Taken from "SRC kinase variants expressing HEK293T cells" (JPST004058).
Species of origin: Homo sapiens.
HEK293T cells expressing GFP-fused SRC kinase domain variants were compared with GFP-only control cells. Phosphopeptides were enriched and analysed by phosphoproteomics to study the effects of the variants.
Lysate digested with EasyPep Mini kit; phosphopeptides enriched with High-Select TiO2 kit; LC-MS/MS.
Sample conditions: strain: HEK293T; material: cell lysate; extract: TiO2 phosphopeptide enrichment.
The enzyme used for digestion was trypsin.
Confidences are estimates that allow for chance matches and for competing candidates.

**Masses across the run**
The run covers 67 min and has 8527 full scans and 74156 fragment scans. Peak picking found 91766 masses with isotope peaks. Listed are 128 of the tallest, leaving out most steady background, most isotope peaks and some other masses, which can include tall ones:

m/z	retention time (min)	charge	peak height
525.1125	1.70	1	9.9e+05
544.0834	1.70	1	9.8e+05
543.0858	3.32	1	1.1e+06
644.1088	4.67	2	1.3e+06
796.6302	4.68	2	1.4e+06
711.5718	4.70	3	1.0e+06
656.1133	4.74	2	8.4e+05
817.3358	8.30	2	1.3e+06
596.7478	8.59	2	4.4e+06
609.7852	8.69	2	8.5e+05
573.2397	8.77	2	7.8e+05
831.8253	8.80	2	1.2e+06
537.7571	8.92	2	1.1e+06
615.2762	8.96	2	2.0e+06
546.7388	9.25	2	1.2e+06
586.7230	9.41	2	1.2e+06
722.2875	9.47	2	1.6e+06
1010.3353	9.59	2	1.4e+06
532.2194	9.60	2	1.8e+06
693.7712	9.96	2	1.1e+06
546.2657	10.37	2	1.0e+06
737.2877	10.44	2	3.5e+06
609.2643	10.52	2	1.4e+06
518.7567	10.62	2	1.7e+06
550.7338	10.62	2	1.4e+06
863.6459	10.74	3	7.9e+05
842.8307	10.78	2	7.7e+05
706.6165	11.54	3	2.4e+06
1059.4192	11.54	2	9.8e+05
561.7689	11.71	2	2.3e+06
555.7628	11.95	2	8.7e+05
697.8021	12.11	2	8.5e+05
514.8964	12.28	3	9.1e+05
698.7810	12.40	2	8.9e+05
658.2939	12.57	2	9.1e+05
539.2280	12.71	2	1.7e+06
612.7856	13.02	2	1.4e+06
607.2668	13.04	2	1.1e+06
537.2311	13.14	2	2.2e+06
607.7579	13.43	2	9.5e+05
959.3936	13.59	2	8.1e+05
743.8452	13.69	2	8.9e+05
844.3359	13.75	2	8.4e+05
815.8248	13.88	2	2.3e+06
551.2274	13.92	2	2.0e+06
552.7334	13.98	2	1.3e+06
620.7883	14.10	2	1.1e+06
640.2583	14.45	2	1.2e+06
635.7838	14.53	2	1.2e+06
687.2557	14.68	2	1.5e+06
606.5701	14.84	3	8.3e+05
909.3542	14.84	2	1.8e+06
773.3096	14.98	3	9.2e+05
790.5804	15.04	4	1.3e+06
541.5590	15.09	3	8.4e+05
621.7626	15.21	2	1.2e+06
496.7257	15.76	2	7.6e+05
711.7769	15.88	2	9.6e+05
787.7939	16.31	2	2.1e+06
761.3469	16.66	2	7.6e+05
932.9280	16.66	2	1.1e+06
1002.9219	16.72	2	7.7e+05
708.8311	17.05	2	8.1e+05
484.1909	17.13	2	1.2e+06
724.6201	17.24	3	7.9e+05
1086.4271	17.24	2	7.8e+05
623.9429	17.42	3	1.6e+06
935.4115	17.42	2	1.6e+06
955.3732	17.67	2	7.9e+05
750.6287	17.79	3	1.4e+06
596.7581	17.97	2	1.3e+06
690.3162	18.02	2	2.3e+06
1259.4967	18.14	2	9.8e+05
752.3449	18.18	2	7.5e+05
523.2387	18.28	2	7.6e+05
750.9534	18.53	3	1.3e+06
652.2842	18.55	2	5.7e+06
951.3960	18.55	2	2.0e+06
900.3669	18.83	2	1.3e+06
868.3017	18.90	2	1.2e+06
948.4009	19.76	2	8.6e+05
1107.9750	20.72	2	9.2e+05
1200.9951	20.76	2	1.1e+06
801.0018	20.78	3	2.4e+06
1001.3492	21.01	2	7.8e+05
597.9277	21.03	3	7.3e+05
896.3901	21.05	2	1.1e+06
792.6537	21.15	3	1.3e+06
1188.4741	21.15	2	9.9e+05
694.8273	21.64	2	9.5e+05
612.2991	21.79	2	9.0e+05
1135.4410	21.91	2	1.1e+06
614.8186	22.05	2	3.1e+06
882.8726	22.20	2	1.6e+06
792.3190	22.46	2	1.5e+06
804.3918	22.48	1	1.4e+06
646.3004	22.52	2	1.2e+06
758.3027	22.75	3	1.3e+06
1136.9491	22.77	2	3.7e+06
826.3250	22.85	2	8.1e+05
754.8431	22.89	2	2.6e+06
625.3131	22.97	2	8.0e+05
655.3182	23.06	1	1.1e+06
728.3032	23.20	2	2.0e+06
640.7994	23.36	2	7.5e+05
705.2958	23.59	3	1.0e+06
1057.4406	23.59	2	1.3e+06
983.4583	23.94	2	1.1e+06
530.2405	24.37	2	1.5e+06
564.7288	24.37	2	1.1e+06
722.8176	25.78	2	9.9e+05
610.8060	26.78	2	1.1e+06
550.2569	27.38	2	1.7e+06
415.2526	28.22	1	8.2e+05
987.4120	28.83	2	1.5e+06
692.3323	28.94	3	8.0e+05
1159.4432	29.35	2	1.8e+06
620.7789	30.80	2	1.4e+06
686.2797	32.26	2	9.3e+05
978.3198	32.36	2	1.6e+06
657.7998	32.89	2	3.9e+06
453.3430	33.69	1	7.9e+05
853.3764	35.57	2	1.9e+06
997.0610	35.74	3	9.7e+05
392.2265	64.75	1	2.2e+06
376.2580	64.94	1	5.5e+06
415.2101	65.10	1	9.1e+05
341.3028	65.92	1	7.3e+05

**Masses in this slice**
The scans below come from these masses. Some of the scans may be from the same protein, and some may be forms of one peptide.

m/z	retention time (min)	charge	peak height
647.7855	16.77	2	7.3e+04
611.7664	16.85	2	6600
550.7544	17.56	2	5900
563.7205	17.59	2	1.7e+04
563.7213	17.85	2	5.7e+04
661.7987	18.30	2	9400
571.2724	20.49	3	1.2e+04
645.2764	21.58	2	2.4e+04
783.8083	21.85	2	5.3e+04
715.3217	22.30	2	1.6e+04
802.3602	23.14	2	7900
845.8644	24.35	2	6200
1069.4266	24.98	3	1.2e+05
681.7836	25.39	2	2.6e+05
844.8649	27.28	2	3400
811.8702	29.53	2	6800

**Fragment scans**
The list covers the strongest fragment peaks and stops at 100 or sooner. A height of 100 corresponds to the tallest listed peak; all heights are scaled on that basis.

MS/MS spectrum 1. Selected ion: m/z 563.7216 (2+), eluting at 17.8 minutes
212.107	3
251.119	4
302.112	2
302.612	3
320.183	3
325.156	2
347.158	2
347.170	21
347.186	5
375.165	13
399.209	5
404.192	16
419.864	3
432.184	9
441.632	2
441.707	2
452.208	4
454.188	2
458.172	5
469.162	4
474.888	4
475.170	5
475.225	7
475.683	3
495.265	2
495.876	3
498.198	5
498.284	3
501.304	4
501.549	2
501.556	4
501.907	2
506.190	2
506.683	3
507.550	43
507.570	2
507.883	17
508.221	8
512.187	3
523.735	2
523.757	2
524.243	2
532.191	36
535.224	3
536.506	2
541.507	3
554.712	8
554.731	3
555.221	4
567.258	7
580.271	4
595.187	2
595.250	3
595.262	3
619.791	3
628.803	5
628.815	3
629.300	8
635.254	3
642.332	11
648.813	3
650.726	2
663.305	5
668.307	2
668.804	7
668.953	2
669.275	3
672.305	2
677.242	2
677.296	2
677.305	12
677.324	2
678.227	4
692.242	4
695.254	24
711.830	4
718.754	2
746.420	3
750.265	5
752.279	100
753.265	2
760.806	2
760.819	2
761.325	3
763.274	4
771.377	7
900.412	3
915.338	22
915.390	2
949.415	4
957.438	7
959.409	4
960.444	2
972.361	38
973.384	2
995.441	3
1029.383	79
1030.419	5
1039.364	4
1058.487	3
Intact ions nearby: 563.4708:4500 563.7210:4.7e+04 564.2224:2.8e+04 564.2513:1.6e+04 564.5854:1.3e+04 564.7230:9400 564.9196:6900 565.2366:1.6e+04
ID: PGGYGYGY(+79.97)GR (confidence 0.99)
Fragment assignments: 347.170 (a4), 375.165 (b4), 404.192 (a5), 432.184 (b5), 458.172 (y7(2+)), 475.170 (y3), 506.683 (y9-NH3(2+)), 532.191 (y4), 554.712 (p-H2O(2+)), 567.258 (a6), 595.250 (b6), 678.227 (y5-NH3), 695.254 (y5), 752.279 (y6), 915.338 (y7), 972.361 (y8), 1029.383 (y9)

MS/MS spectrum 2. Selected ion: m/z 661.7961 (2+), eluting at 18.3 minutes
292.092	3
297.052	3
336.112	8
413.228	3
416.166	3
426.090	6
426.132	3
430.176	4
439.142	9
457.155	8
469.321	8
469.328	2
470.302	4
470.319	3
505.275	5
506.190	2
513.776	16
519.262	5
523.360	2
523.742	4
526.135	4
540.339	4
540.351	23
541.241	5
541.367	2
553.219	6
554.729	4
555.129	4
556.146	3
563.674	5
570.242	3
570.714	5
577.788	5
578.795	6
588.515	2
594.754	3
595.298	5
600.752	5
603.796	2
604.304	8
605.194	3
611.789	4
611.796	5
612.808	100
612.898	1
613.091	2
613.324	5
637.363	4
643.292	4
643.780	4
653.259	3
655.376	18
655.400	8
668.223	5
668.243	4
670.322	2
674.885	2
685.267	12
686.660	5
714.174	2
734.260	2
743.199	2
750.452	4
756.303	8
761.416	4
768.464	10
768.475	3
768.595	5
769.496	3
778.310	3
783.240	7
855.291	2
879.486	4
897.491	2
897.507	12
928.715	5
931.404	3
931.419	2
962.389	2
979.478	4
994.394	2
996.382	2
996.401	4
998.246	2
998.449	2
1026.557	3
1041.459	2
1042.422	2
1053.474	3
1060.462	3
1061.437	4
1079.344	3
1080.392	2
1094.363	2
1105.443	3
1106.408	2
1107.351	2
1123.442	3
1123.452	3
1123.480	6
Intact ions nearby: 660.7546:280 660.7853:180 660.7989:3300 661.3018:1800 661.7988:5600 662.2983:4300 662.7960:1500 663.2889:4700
ID: S(+79.97)EEEIDAPKPK (confidence 0.99)
Fragment assignments: 297.052 (b2), 426.090 (b3), 457.155 (b4-H3PO4), 469.321 (y4), 513.776 (y9(2+)), 540.351 (y5), 555.129 (b4), 570.242 (b5-H3PO4), 612.808 (p-H3PO4(2+)), 637.363 (y6-H2O), 655.376 (y6), 668.223 (b5), 685.267 (b6-H3PO4), 750.452 (y7-H2O), 756.303 (b7-H3PO4), 768.464 (y7), 783.240 (b6), 879.486 (y8-H2O), 897.507 (y8), 1026.557 (y9), 1061.437 (b9-H2O)

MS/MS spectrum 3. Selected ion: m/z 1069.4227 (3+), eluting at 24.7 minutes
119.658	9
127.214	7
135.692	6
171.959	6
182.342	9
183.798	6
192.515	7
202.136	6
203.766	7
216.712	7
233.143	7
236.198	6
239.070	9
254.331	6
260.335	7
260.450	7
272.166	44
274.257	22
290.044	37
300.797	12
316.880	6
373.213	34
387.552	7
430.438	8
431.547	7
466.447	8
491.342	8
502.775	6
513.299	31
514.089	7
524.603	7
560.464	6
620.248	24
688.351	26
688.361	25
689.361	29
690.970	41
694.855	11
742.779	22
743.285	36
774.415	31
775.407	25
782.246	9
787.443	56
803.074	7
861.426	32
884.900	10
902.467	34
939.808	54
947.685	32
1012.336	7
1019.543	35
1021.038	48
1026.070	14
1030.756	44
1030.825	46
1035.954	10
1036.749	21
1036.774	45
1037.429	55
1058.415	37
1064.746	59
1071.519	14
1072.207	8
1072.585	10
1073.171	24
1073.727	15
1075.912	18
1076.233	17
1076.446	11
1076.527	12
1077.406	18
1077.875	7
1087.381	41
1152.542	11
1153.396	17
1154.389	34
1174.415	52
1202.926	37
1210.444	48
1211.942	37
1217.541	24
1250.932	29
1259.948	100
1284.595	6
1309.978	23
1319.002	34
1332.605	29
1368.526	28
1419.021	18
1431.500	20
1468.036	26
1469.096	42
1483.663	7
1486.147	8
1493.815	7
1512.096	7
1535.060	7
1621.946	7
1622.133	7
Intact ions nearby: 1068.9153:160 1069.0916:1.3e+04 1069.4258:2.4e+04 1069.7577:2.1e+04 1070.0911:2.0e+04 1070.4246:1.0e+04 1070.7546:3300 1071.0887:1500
ID: unassigned

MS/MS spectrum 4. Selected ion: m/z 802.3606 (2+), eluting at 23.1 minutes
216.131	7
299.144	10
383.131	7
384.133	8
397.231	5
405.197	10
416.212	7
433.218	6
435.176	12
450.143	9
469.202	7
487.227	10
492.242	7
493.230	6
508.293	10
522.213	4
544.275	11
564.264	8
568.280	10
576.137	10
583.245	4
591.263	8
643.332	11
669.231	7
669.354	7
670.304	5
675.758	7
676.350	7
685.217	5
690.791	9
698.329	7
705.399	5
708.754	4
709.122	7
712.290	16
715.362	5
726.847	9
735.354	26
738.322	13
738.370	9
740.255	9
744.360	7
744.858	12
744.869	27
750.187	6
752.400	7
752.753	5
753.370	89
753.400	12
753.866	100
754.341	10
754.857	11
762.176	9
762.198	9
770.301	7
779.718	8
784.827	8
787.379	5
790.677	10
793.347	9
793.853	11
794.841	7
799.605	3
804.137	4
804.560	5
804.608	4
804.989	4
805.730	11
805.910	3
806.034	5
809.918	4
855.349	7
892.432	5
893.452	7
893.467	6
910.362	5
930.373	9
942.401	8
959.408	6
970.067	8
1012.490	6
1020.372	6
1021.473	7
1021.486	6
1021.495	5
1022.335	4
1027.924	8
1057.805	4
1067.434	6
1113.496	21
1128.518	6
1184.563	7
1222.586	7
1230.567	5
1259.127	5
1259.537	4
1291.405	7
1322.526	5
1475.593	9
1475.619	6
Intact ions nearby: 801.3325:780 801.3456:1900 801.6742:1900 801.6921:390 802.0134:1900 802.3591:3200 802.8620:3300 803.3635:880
ID: KSS(+79.97)TVESEIASEEK (confidence 0.70); or KSST(+79.97)VESEIASEEK (confidence 0.15); or KS(+79.97)STVESEIASEEK (confidence 0.15)
Fragment assignments for the leading candidate: 216.131 (b2), 383.131 (b3), 405.197 (y3), 583.245 (b5), 591.263 (b11-H2O(2+)), 676.350 (y6), 712.290 (b6), 738.322 (y13(2+)), 753.370 (p-H3PO4(2+)), 753.866 (p-H3PO4(2+) iso1), 787.379 (y7-H2O), 793.347 (p-H2O(2+)), 793.853 (p-NH3(2+)), 892.432 (y8), 910.362 (b8-H2O), 1021.473 (y9), 1230.567 (b12-H3PO4), 1475.619 (y13)

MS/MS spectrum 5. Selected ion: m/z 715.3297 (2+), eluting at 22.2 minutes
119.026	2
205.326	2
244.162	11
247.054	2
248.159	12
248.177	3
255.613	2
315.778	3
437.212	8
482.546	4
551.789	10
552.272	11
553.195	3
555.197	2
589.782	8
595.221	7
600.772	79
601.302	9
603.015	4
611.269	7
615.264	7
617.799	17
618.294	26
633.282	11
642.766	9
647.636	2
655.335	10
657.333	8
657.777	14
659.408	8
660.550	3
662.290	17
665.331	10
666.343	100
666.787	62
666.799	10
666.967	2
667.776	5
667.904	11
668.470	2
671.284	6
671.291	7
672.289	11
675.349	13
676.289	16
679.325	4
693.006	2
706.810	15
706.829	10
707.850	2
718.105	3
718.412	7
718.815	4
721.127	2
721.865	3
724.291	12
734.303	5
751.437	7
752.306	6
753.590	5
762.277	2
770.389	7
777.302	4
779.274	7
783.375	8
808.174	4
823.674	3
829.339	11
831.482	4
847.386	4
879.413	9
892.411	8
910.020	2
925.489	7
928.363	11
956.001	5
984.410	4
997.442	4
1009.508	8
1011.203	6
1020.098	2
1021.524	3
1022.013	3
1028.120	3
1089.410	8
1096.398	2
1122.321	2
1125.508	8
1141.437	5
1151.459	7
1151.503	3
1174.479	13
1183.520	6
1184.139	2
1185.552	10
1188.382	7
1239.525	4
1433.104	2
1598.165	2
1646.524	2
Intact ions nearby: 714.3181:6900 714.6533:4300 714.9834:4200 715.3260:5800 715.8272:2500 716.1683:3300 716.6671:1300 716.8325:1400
ID: RVS(+79.97)QNSLGEMTK (confidence 0.85); or RVSQNS(+79.97)LGEMTK (confidence 0.05)
Fragment assignments for the leading candidate: 248.159 (y2), 633.282 (b11-H2O(2+)), 666.343 (p-H3PO4(2+)), 706.810 (p-NH3(2+)), 734.303 (b6-H2O), 752.306 (b6), 847.386 (b7-H2O), 879.413 (y8), 1174.479 (y10), 1185.552 (b11-H3PO4)

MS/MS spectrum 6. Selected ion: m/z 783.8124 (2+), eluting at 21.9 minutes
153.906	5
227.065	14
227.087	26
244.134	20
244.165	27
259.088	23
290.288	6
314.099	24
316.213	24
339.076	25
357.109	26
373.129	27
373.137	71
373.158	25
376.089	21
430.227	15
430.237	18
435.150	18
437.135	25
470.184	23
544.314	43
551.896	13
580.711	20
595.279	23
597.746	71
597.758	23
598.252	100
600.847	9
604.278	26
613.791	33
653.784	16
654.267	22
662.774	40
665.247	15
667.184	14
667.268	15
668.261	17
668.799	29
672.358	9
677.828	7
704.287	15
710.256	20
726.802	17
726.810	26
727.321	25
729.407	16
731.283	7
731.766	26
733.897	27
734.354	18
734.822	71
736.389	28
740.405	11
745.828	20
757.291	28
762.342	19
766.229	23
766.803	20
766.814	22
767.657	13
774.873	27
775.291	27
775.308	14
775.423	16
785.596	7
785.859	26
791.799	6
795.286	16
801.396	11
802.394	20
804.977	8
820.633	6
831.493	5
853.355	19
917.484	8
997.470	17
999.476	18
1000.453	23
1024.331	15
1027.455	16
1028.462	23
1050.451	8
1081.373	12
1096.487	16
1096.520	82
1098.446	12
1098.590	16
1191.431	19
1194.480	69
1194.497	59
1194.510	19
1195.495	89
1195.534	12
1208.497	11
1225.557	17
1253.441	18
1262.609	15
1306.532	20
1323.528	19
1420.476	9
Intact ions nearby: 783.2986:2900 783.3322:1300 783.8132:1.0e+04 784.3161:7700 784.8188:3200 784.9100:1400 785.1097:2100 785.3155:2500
ID: NEEPS(+79.97)EEEIDAPK (confidence 0.99)
Fragment assignments: 227.065 (b2-NH3), 244.165 (y2), 373.137 (b3), 430.227 (y4), 470.184 (b4), 597.746 (y10(2+)), 598.252 (y10(2+) iso1), 668.261 (b6-H3PO4), 672.358 (y6), 726.802 (y12(2+)), 734.822 (p-H3PO4(2+)), 766.229 (b6), 775.308 (p-NH3(2+)), 801.396 (y7), 999.476 (y9-H3PO4), 1024.331 (b8), 1096.520 (y10-H3PO4), 1194.497 (y10), 1225.557 (y11-H3PO4), 1306.532 (y11-NH3), 1323.528 (y11)

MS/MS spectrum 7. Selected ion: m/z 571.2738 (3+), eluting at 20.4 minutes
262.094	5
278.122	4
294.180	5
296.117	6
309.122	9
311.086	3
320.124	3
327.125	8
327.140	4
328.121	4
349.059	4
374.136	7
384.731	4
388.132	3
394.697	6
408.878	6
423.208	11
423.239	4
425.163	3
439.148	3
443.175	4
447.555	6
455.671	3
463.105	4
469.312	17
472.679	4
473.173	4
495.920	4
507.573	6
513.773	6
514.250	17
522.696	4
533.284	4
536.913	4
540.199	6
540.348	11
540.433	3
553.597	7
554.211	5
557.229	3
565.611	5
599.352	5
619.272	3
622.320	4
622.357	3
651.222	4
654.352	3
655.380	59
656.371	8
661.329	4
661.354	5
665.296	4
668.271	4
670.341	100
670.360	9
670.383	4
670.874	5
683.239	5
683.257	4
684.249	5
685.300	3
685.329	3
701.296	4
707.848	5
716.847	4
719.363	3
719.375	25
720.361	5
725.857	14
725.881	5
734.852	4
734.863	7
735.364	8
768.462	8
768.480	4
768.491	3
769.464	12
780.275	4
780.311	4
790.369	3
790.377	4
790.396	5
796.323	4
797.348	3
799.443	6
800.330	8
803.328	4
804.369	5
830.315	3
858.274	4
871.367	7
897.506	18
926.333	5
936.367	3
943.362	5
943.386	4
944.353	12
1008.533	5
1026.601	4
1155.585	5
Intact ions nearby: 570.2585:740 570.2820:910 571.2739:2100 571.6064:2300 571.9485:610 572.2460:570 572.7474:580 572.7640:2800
Against scan 2, this peptide measures about 389.22 Da heavier. The peaks in common include scan 2's y4, y5, y6, y7, y8 and y9(2+). Shifted by that mass: that scan's b4 to 944.353 (b8 here).
ID: NEEPSEEEIDAPKPK (confidence 0.99)
Fragment assignments: 384.731 (y7(2+)), 443.175 (internal EEPS), 469.312 (y4), 513.773 (y9(2+)), 540.199 (b5-NH3), 540.348 (y5), 557.229 (b5), 655.380 (y6), 661.329 (y12-H2O(2+)), 670.341 (y12(2+)), 685.300 (internal PSEEEI), 725.857 (y13-H2O(2+)), 734.863 (y13(2+)), 735.364 (y13(2+) iso1), 768.462 (y7), 790.377 (y14-H2O(2+)), 897.506 (y8), 926.333 (b8-H2O), 944.353 (b8), 1008.533 (y9-H2O), 1155.585 (y10)

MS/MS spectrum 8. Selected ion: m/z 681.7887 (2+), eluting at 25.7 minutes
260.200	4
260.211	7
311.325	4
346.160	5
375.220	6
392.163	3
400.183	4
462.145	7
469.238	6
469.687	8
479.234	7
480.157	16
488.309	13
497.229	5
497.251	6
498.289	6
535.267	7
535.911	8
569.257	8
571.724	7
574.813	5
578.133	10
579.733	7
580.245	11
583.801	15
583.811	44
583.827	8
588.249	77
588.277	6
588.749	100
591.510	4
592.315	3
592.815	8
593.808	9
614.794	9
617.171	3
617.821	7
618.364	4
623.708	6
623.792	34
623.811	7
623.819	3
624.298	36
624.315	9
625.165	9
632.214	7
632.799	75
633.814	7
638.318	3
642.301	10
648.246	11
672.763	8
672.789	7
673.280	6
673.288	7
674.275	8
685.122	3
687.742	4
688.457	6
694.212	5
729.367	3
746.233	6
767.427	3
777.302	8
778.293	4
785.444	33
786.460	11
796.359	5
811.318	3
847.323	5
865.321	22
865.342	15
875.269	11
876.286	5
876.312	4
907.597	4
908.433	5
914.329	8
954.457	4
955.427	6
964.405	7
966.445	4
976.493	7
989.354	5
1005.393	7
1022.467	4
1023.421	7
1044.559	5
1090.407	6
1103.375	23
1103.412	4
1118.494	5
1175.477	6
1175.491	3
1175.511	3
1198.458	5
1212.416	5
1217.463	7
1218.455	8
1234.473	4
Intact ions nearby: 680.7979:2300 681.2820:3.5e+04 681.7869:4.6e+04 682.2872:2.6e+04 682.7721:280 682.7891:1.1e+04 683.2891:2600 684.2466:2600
ID: RSS(+79.97)S(+79.97)PAELDLK (confidence 0.45); or RS(+79.97)SS(+79.97)PAELDLK (confidence 0.45); or RS(+79.97)S(+79.97)SPAELDLK (confidence 0.10)
Fragment assignments for the leading candidate: 260.200 (y2), 375.220 (y3), 480.157 (b4-H3PO4), 488.309 (y4), 578.133 (b4), 632.799 (p-H3PO4(2+)), 648.246 (b6-H3PO4), 672.789 (p-H2O(2+)), 673.280 (p-NH3(2+)), 673.288 (p-H2O(2+) iso1), 746.233 (b6), 767.427 (y7-H2O), 777.302 (b7-H3PO4), 785.444 (y7), 875.269 (b7), 1005.393 (b9-H3PO4), 1103.375 (b9), 1118.494 (b10-H3PO4), 1198.458 (b10-H2O)

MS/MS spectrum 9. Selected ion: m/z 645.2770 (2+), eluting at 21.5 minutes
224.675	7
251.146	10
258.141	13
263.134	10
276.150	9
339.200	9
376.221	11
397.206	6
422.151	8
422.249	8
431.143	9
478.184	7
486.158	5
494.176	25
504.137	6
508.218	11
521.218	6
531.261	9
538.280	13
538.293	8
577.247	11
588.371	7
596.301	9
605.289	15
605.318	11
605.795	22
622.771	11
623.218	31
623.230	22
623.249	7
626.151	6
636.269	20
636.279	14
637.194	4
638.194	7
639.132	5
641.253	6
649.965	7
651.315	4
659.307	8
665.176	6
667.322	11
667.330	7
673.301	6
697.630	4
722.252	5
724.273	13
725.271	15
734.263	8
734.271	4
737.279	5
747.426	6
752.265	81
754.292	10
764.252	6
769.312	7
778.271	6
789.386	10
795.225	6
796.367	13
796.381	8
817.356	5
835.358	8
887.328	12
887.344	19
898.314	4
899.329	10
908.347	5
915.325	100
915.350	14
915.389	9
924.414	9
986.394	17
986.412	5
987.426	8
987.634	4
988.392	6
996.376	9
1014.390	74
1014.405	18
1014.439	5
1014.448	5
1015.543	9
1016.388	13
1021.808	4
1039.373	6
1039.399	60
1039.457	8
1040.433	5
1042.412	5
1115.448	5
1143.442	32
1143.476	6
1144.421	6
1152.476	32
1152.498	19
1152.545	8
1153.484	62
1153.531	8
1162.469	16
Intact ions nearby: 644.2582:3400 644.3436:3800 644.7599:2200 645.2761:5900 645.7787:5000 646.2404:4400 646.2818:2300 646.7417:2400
ID: HLY(+79.97)EEYVEK (confidence 0.99)
Fragment assignments: 251.146 (b2), 258.141 (y2-H2O), 276.150 (y2), 422.151 (internal EEY), 486.158 (internal LY(+79.97)E), 494.176 (b3), 521.218 (internal EEYV), 538.293 (y4), 623.218 (b4), 636.269 (p-H2O(2+)), 665.176 (internal Y(+79.97)EEY), 667.330 (y5), 734.263 (b5-H2O), 752.265 (b5), 796.367 (y6), 887.328 (a6), 915.325 (b6), 986.394 (a7), 996.376 (b7-H2O), 1014.390 (b7), 1039.399 (y7), 1143.442 (b8), 1152.476 (y8)

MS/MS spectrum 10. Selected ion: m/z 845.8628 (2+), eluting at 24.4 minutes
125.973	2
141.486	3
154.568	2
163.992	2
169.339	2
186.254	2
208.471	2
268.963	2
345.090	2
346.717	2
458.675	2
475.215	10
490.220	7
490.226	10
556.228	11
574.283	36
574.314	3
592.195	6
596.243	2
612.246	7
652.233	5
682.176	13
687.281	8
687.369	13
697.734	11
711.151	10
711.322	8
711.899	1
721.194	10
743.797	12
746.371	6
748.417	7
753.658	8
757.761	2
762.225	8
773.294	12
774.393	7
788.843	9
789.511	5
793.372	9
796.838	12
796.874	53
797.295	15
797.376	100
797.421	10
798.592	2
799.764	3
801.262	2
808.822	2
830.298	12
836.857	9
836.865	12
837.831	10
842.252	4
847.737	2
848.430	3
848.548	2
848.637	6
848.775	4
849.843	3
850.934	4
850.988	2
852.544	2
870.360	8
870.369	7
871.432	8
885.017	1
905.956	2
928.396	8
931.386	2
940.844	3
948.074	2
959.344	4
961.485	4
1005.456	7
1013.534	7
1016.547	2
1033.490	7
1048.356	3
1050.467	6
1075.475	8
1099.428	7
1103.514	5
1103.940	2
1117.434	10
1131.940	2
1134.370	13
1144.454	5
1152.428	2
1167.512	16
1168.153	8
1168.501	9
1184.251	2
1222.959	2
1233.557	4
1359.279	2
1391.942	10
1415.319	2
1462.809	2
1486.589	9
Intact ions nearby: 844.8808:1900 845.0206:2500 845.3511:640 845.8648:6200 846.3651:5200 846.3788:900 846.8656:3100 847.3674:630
ID: KY(+79.97)SEVDDSLPSGGEK (confidence 0.35); or KYS(+79.97)EVDDSLPSGGEK (confidence 0.10); or something else (confidence 0.55)
Fragment assignments for the leading candidate: 574.283 (y6), 687.281 (b5), 687.369 (y7), 773.294 (y14-NH3(2+)), 774.393 (y8), 796.874 (p-H3PO4(2+)), 797.376 (p-H3PO4(2+) iso1), 836.857 (p-H2O(2+)), 871.432 (y9-H2O), 1099.428 (b9-H2O), 1103.514 (y11), 1117.434 (b9)

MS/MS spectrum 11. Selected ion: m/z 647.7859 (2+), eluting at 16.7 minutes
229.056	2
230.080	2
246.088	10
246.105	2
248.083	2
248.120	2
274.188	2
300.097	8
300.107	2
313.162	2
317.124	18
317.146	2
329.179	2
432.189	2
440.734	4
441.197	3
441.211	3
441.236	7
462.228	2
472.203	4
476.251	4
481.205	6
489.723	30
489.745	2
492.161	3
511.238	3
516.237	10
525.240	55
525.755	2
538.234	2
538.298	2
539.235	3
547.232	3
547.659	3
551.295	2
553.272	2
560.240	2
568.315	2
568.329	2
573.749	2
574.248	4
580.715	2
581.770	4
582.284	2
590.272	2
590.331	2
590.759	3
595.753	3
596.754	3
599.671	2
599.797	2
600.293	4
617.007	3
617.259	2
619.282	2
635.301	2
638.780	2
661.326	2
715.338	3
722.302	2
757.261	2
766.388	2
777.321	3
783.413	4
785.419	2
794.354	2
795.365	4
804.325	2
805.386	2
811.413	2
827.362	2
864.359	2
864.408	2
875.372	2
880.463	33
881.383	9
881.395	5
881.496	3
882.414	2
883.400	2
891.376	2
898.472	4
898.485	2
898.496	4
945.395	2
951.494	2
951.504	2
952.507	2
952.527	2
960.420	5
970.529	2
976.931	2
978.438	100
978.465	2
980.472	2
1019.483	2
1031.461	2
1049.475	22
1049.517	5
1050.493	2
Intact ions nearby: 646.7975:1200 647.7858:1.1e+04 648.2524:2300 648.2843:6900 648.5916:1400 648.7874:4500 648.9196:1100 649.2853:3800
ID: NMAPSQQS(+79.97)PVR (confidence 0.99)
Fragment assignments: 246.088 (b2), 274.188 (y2), 300.097 (b3-NH3), 317.124 (b3), 432.189 (y7-H2O(2+)), 440.734 (y8-H3PO4(2+)), 441.197 (y7(2+)), 441.211 (internal PSQQ), 476.251 (y9-H3PO4(2+)), 481.205 (y8-NH3(2+)), 489.723 (y8(2+)), 516.237 (y9-H2O(2+)), 525.240 (y9(2+)), 538.234 (y4), 568.315 (y5-H3PO4), 590.759 (y10(2+)), 638.780 (p-H2O(2+)), 777.321 (y6-NH3), 783.413 (y7-H3PO4), 794.354 (y6), 864.359 (y7-NH3), 880.463 (y8-H3PO4), 881.383 (y7), 951.504 (y9-H3PO4), 952.507 (y9-H3PO4 iso1), 960.420 (y8-H2O), 978.438 (y8), 1031.461 (y9-H2O), 1049.475 (y9)

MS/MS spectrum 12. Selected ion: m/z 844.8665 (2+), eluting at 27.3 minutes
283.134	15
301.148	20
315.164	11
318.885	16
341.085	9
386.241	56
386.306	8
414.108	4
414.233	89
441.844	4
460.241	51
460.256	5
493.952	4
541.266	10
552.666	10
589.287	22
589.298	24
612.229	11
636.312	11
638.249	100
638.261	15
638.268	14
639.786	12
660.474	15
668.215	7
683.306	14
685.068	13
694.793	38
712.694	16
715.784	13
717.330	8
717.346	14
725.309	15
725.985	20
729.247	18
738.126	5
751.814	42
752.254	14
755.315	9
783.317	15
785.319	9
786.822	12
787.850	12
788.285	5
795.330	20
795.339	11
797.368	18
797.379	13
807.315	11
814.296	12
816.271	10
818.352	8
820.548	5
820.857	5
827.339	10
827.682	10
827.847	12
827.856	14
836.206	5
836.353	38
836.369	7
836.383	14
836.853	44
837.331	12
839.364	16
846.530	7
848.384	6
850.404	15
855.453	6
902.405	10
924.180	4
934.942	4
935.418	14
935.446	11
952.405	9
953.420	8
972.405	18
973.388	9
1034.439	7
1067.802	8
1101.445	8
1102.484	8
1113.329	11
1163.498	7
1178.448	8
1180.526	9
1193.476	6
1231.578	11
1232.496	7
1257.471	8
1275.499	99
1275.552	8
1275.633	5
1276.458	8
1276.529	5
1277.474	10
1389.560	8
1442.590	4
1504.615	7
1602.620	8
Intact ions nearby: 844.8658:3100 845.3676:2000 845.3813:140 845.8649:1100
ID: VSNLPY(+79.97)SMQEPDTK (confidence 0.99)
Fragment assignments: 301.148 (b3), 386.241 (a4), 414.233 (b4), 460.241 (y4), 589.287 (y5), 638.249 (y10(2+)), 694.793 (y11(2+)), 717.346 (y6), 751.814 (y12(2+)), 786.822 (y13-NH3(2+)), 795.330 (y13(2+)), 816.271 (internal PY(+79.97)SMQE), 836.353 (p-NH3(2+)), 836.853 (p-NH3(2+) iso1), 848.384 (y7), 935.418 (y8), 972.405 (b8), 1178.448 (y9), 1257.471 (y10-H2O), 1275.499 (y10)

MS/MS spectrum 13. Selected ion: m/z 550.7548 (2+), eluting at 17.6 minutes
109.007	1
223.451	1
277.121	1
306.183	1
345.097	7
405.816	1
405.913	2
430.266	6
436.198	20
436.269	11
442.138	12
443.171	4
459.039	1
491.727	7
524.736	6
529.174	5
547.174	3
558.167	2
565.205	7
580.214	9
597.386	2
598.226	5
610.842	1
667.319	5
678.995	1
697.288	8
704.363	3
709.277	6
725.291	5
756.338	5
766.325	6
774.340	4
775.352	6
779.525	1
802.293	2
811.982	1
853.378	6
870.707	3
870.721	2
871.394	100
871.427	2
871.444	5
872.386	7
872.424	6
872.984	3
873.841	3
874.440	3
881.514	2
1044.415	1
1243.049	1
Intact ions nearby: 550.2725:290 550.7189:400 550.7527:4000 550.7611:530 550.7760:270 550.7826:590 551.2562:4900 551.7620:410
ID: TQPTY(+79.97)PSVK (confidence 0.75); or something else (confidence 0.25)
Fragment assignments: 430.266 (y4), 436.198 (y7(2+)), 442.138 (internal PTY(+79.97)), 491.727 (y8-NH3(2+)), 725.291 (internal PTY(+79.97)PSV), 756.338 (y6-H2O), 774.340 (y6), 853.378 (y7-H2O), 871.394 (y7)

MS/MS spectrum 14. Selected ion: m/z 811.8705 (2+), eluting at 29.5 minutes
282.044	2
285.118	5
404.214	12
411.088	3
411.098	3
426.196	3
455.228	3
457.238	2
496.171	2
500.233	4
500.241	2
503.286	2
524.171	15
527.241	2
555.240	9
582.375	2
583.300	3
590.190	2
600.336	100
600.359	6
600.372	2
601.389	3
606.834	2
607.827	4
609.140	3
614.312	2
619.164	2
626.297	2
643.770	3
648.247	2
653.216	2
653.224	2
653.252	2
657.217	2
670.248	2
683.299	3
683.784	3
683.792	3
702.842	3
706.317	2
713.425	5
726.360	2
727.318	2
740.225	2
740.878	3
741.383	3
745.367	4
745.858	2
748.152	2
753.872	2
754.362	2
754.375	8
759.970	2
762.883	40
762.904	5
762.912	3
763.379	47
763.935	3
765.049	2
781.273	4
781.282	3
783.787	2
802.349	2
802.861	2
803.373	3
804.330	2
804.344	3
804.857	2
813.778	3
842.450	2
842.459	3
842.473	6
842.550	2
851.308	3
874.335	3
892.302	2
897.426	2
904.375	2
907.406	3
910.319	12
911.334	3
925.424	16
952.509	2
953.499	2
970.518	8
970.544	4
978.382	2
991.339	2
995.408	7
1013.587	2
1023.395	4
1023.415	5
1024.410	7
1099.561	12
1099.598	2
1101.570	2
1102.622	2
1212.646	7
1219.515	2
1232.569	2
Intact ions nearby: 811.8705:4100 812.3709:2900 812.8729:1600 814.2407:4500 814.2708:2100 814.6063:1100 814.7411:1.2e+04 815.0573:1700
ID: NS(+79.97)EIEQEIPVEQK (confidence 0.99)
Fragment assignments: 282.044 (b2), 404.214 (y3), 411.088 (b3), 426.196 (b4-H3PO4), 500.233 (internal EIEQ), 503.286 (y4), 524.171 (b4), 555.240 (b5-H3PO4), 583.300 (y5-NH3), 600.336 (y5), 606.834 (y10(2+)), 653.216 (b5), 683.299 (b6-H3PO4), 713.425 (y6), 762.883 (p-H3PO4(2+)), 763.379 (p-H3PO4(2+) iso1), 781.273 (b6), 802.861 (p-H2O(2+)), 842.459 (y7), 892.302 (b7-H2O), 910.319 (b7), 925.424 (b8-H3PO4), 952.509 (y8-H2O), 953.499 (y8-NH3), 970.518 (y8), 995.408 (a8), 1023.395 (b8), 1099.561 (y9), 1212.646 (y10), 1219.515 (b10)

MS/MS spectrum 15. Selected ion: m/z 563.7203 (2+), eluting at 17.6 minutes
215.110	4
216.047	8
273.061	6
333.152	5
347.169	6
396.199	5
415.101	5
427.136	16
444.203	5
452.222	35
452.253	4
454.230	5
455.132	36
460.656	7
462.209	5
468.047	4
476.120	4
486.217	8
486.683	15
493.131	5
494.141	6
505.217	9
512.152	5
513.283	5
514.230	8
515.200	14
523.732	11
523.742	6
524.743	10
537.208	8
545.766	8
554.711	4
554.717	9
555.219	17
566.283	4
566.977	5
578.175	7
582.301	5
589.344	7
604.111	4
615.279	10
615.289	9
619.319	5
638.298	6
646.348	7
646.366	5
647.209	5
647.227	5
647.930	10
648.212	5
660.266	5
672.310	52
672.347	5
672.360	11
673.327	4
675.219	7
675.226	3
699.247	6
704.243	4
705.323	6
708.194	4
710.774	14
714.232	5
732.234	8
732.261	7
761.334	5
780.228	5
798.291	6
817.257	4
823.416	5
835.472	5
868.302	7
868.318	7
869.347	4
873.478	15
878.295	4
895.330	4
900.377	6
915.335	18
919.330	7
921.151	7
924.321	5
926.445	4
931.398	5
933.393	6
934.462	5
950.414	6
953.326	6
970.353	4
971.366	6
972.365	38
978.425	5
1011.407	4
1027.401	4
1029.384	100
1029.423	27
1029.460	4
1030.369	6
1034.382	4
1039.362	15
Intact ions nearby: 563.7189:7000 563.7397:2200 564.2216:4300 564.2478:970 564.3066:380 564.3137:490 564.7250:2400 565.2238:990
Same precursor as scan 1 and at about the same time. A modification may sit on another residue here, which would move the fragments between the two sites. Recurring here: that scan's y7, y8 and y9.
ID: PGGY(+79.97)GYGYGR (confidence 0.99)
Fragment assignments: 215.110 (y2-NH3), 415.101 (internal GGY(+79.97)G), 427.136 (a4), 452.222 (y4), 455.132 (b4), 486.683 (y8(2+)), 494.141 (b5-H2O), 512.152 (b5), 515.200 (y9(2+)), 554.717 (p-H2O(2+)), 555.219 (p-NH3(2+)), 615.289 (y5), 672.310 (y6), 675.219 (b6), 704.243 (a7), 714.232 (b7-H2O), 732.234 (b7), 915.335 (y7), 972.365 (y8), 1029.384 (y9)

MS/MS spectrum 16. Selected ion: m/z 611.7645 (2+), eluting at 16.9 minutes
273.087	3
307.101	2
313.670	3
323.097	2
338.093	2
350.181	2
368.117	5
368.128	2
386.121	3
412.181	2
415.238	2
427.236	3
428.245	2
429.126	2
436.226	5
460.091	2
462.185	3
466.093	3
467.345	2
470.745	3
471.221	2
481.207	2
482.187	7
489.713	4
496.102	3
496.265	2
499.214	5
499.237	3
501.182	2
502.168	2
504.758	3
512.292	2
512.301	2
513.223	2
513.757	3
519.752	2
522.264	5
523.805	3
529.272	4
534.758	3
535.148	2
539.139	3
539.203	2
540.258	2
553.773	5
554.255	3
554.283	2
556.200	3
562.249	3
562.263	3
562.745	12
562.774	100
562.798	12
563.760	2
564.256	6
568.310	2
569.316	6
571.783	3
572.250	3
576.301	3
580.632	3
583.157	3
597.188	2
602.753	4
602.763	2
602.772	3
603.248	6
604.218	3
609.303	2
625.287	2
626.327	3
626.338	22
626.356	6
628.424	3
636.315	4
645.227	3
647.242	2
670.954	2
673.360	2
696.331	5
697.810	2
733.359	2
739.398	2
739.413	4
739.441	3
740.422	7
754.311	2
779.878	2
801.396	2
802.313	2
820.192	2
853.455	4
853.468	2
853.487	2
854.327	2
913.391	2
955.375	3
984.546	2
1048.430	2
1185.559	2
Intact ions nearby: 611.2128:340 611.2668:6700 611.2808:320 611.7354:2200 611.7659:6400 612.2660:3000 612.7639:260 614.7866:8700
ID: S(+79.97)DSNLGGHSIR (confidence 0.98)
Fragment assignments: 313.670 (y6(2+)), 427.236 (y8(2+)), 466.093 (b4-H2O), 470.745 (y9(2+)), 499.214 (b5-H3PO4), 512.292 (y4), 519.752 (y10-NH3(2+)), 562.774 (p-H3PO4(2+)), 569.316 (y5), 597.188 (b5), 602.763 (p-H2O(2+)), 603.248 (p-NH3(2+)), 609.303 (y6-NH3), 626.338 (y6), 739.413 (y7), 853.468 (y8), 1048.430 (b10)

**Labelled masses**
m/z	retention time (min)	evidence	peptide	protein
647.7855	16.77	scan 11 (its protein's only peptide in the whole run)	NMAPSQQS(+79.97)PVR	ABI2 (rests on one peptide)
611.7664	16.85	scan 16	S(+79.97)DSNLGGHSIR	ZNF638
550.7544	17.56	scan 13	TQPTY(+79.97)PSVK (uncertain)	NKRF, if the peptide is right
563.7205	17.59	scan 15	PGGY(+79.97)GYGYGR	RBM3
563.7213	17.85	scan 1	PGGYGYGY(+79.97)GR	RBM3
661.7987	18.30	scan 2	S(+79.97)EEEIDAPKPK	DDX21
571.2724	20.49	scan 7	NEEPSEEEIDAPKPK	DDX21
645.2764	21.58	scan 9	HLY(+79.97)EEYVEK	BRD7
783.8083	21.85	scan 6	NEEPS(+79.97)EEEIDAPK	DDX21
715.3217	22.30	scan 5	RVS(+79.97)QNSLGEMTK (site uncertain)	KIDINS220
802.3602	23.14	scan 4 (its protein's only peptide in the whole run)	KSS(+79.97)TVESEIASEEK (site uncertain)	ZBTB1 (rests on one peptide)
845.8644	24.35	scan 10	KY(+79.97)SEVDDSLPSGGEK (only a guess)	CTDSPL2, if the peptide is right
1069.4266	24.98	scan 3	unknown	-
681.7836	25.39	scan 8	RSS(+79.97)S(+79.97)PAELDLK (site uncertain)	RALGAPA2
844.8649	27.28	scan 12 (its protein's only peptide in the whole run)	VSNLPY(+79.97)SMQEPDTK	SART3 (rests on one peptide)
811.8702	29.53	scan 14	NS(+79.97)EIEQEIPVEQK	DDX21

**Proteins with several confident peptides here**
- Scans 2, 6, 7 and 14: 4 peptides of Nucleolar RNA helicase 2 (DDX21, Q9NR30). These scans cover residues 117-131 and 172-184 of its 783 residues.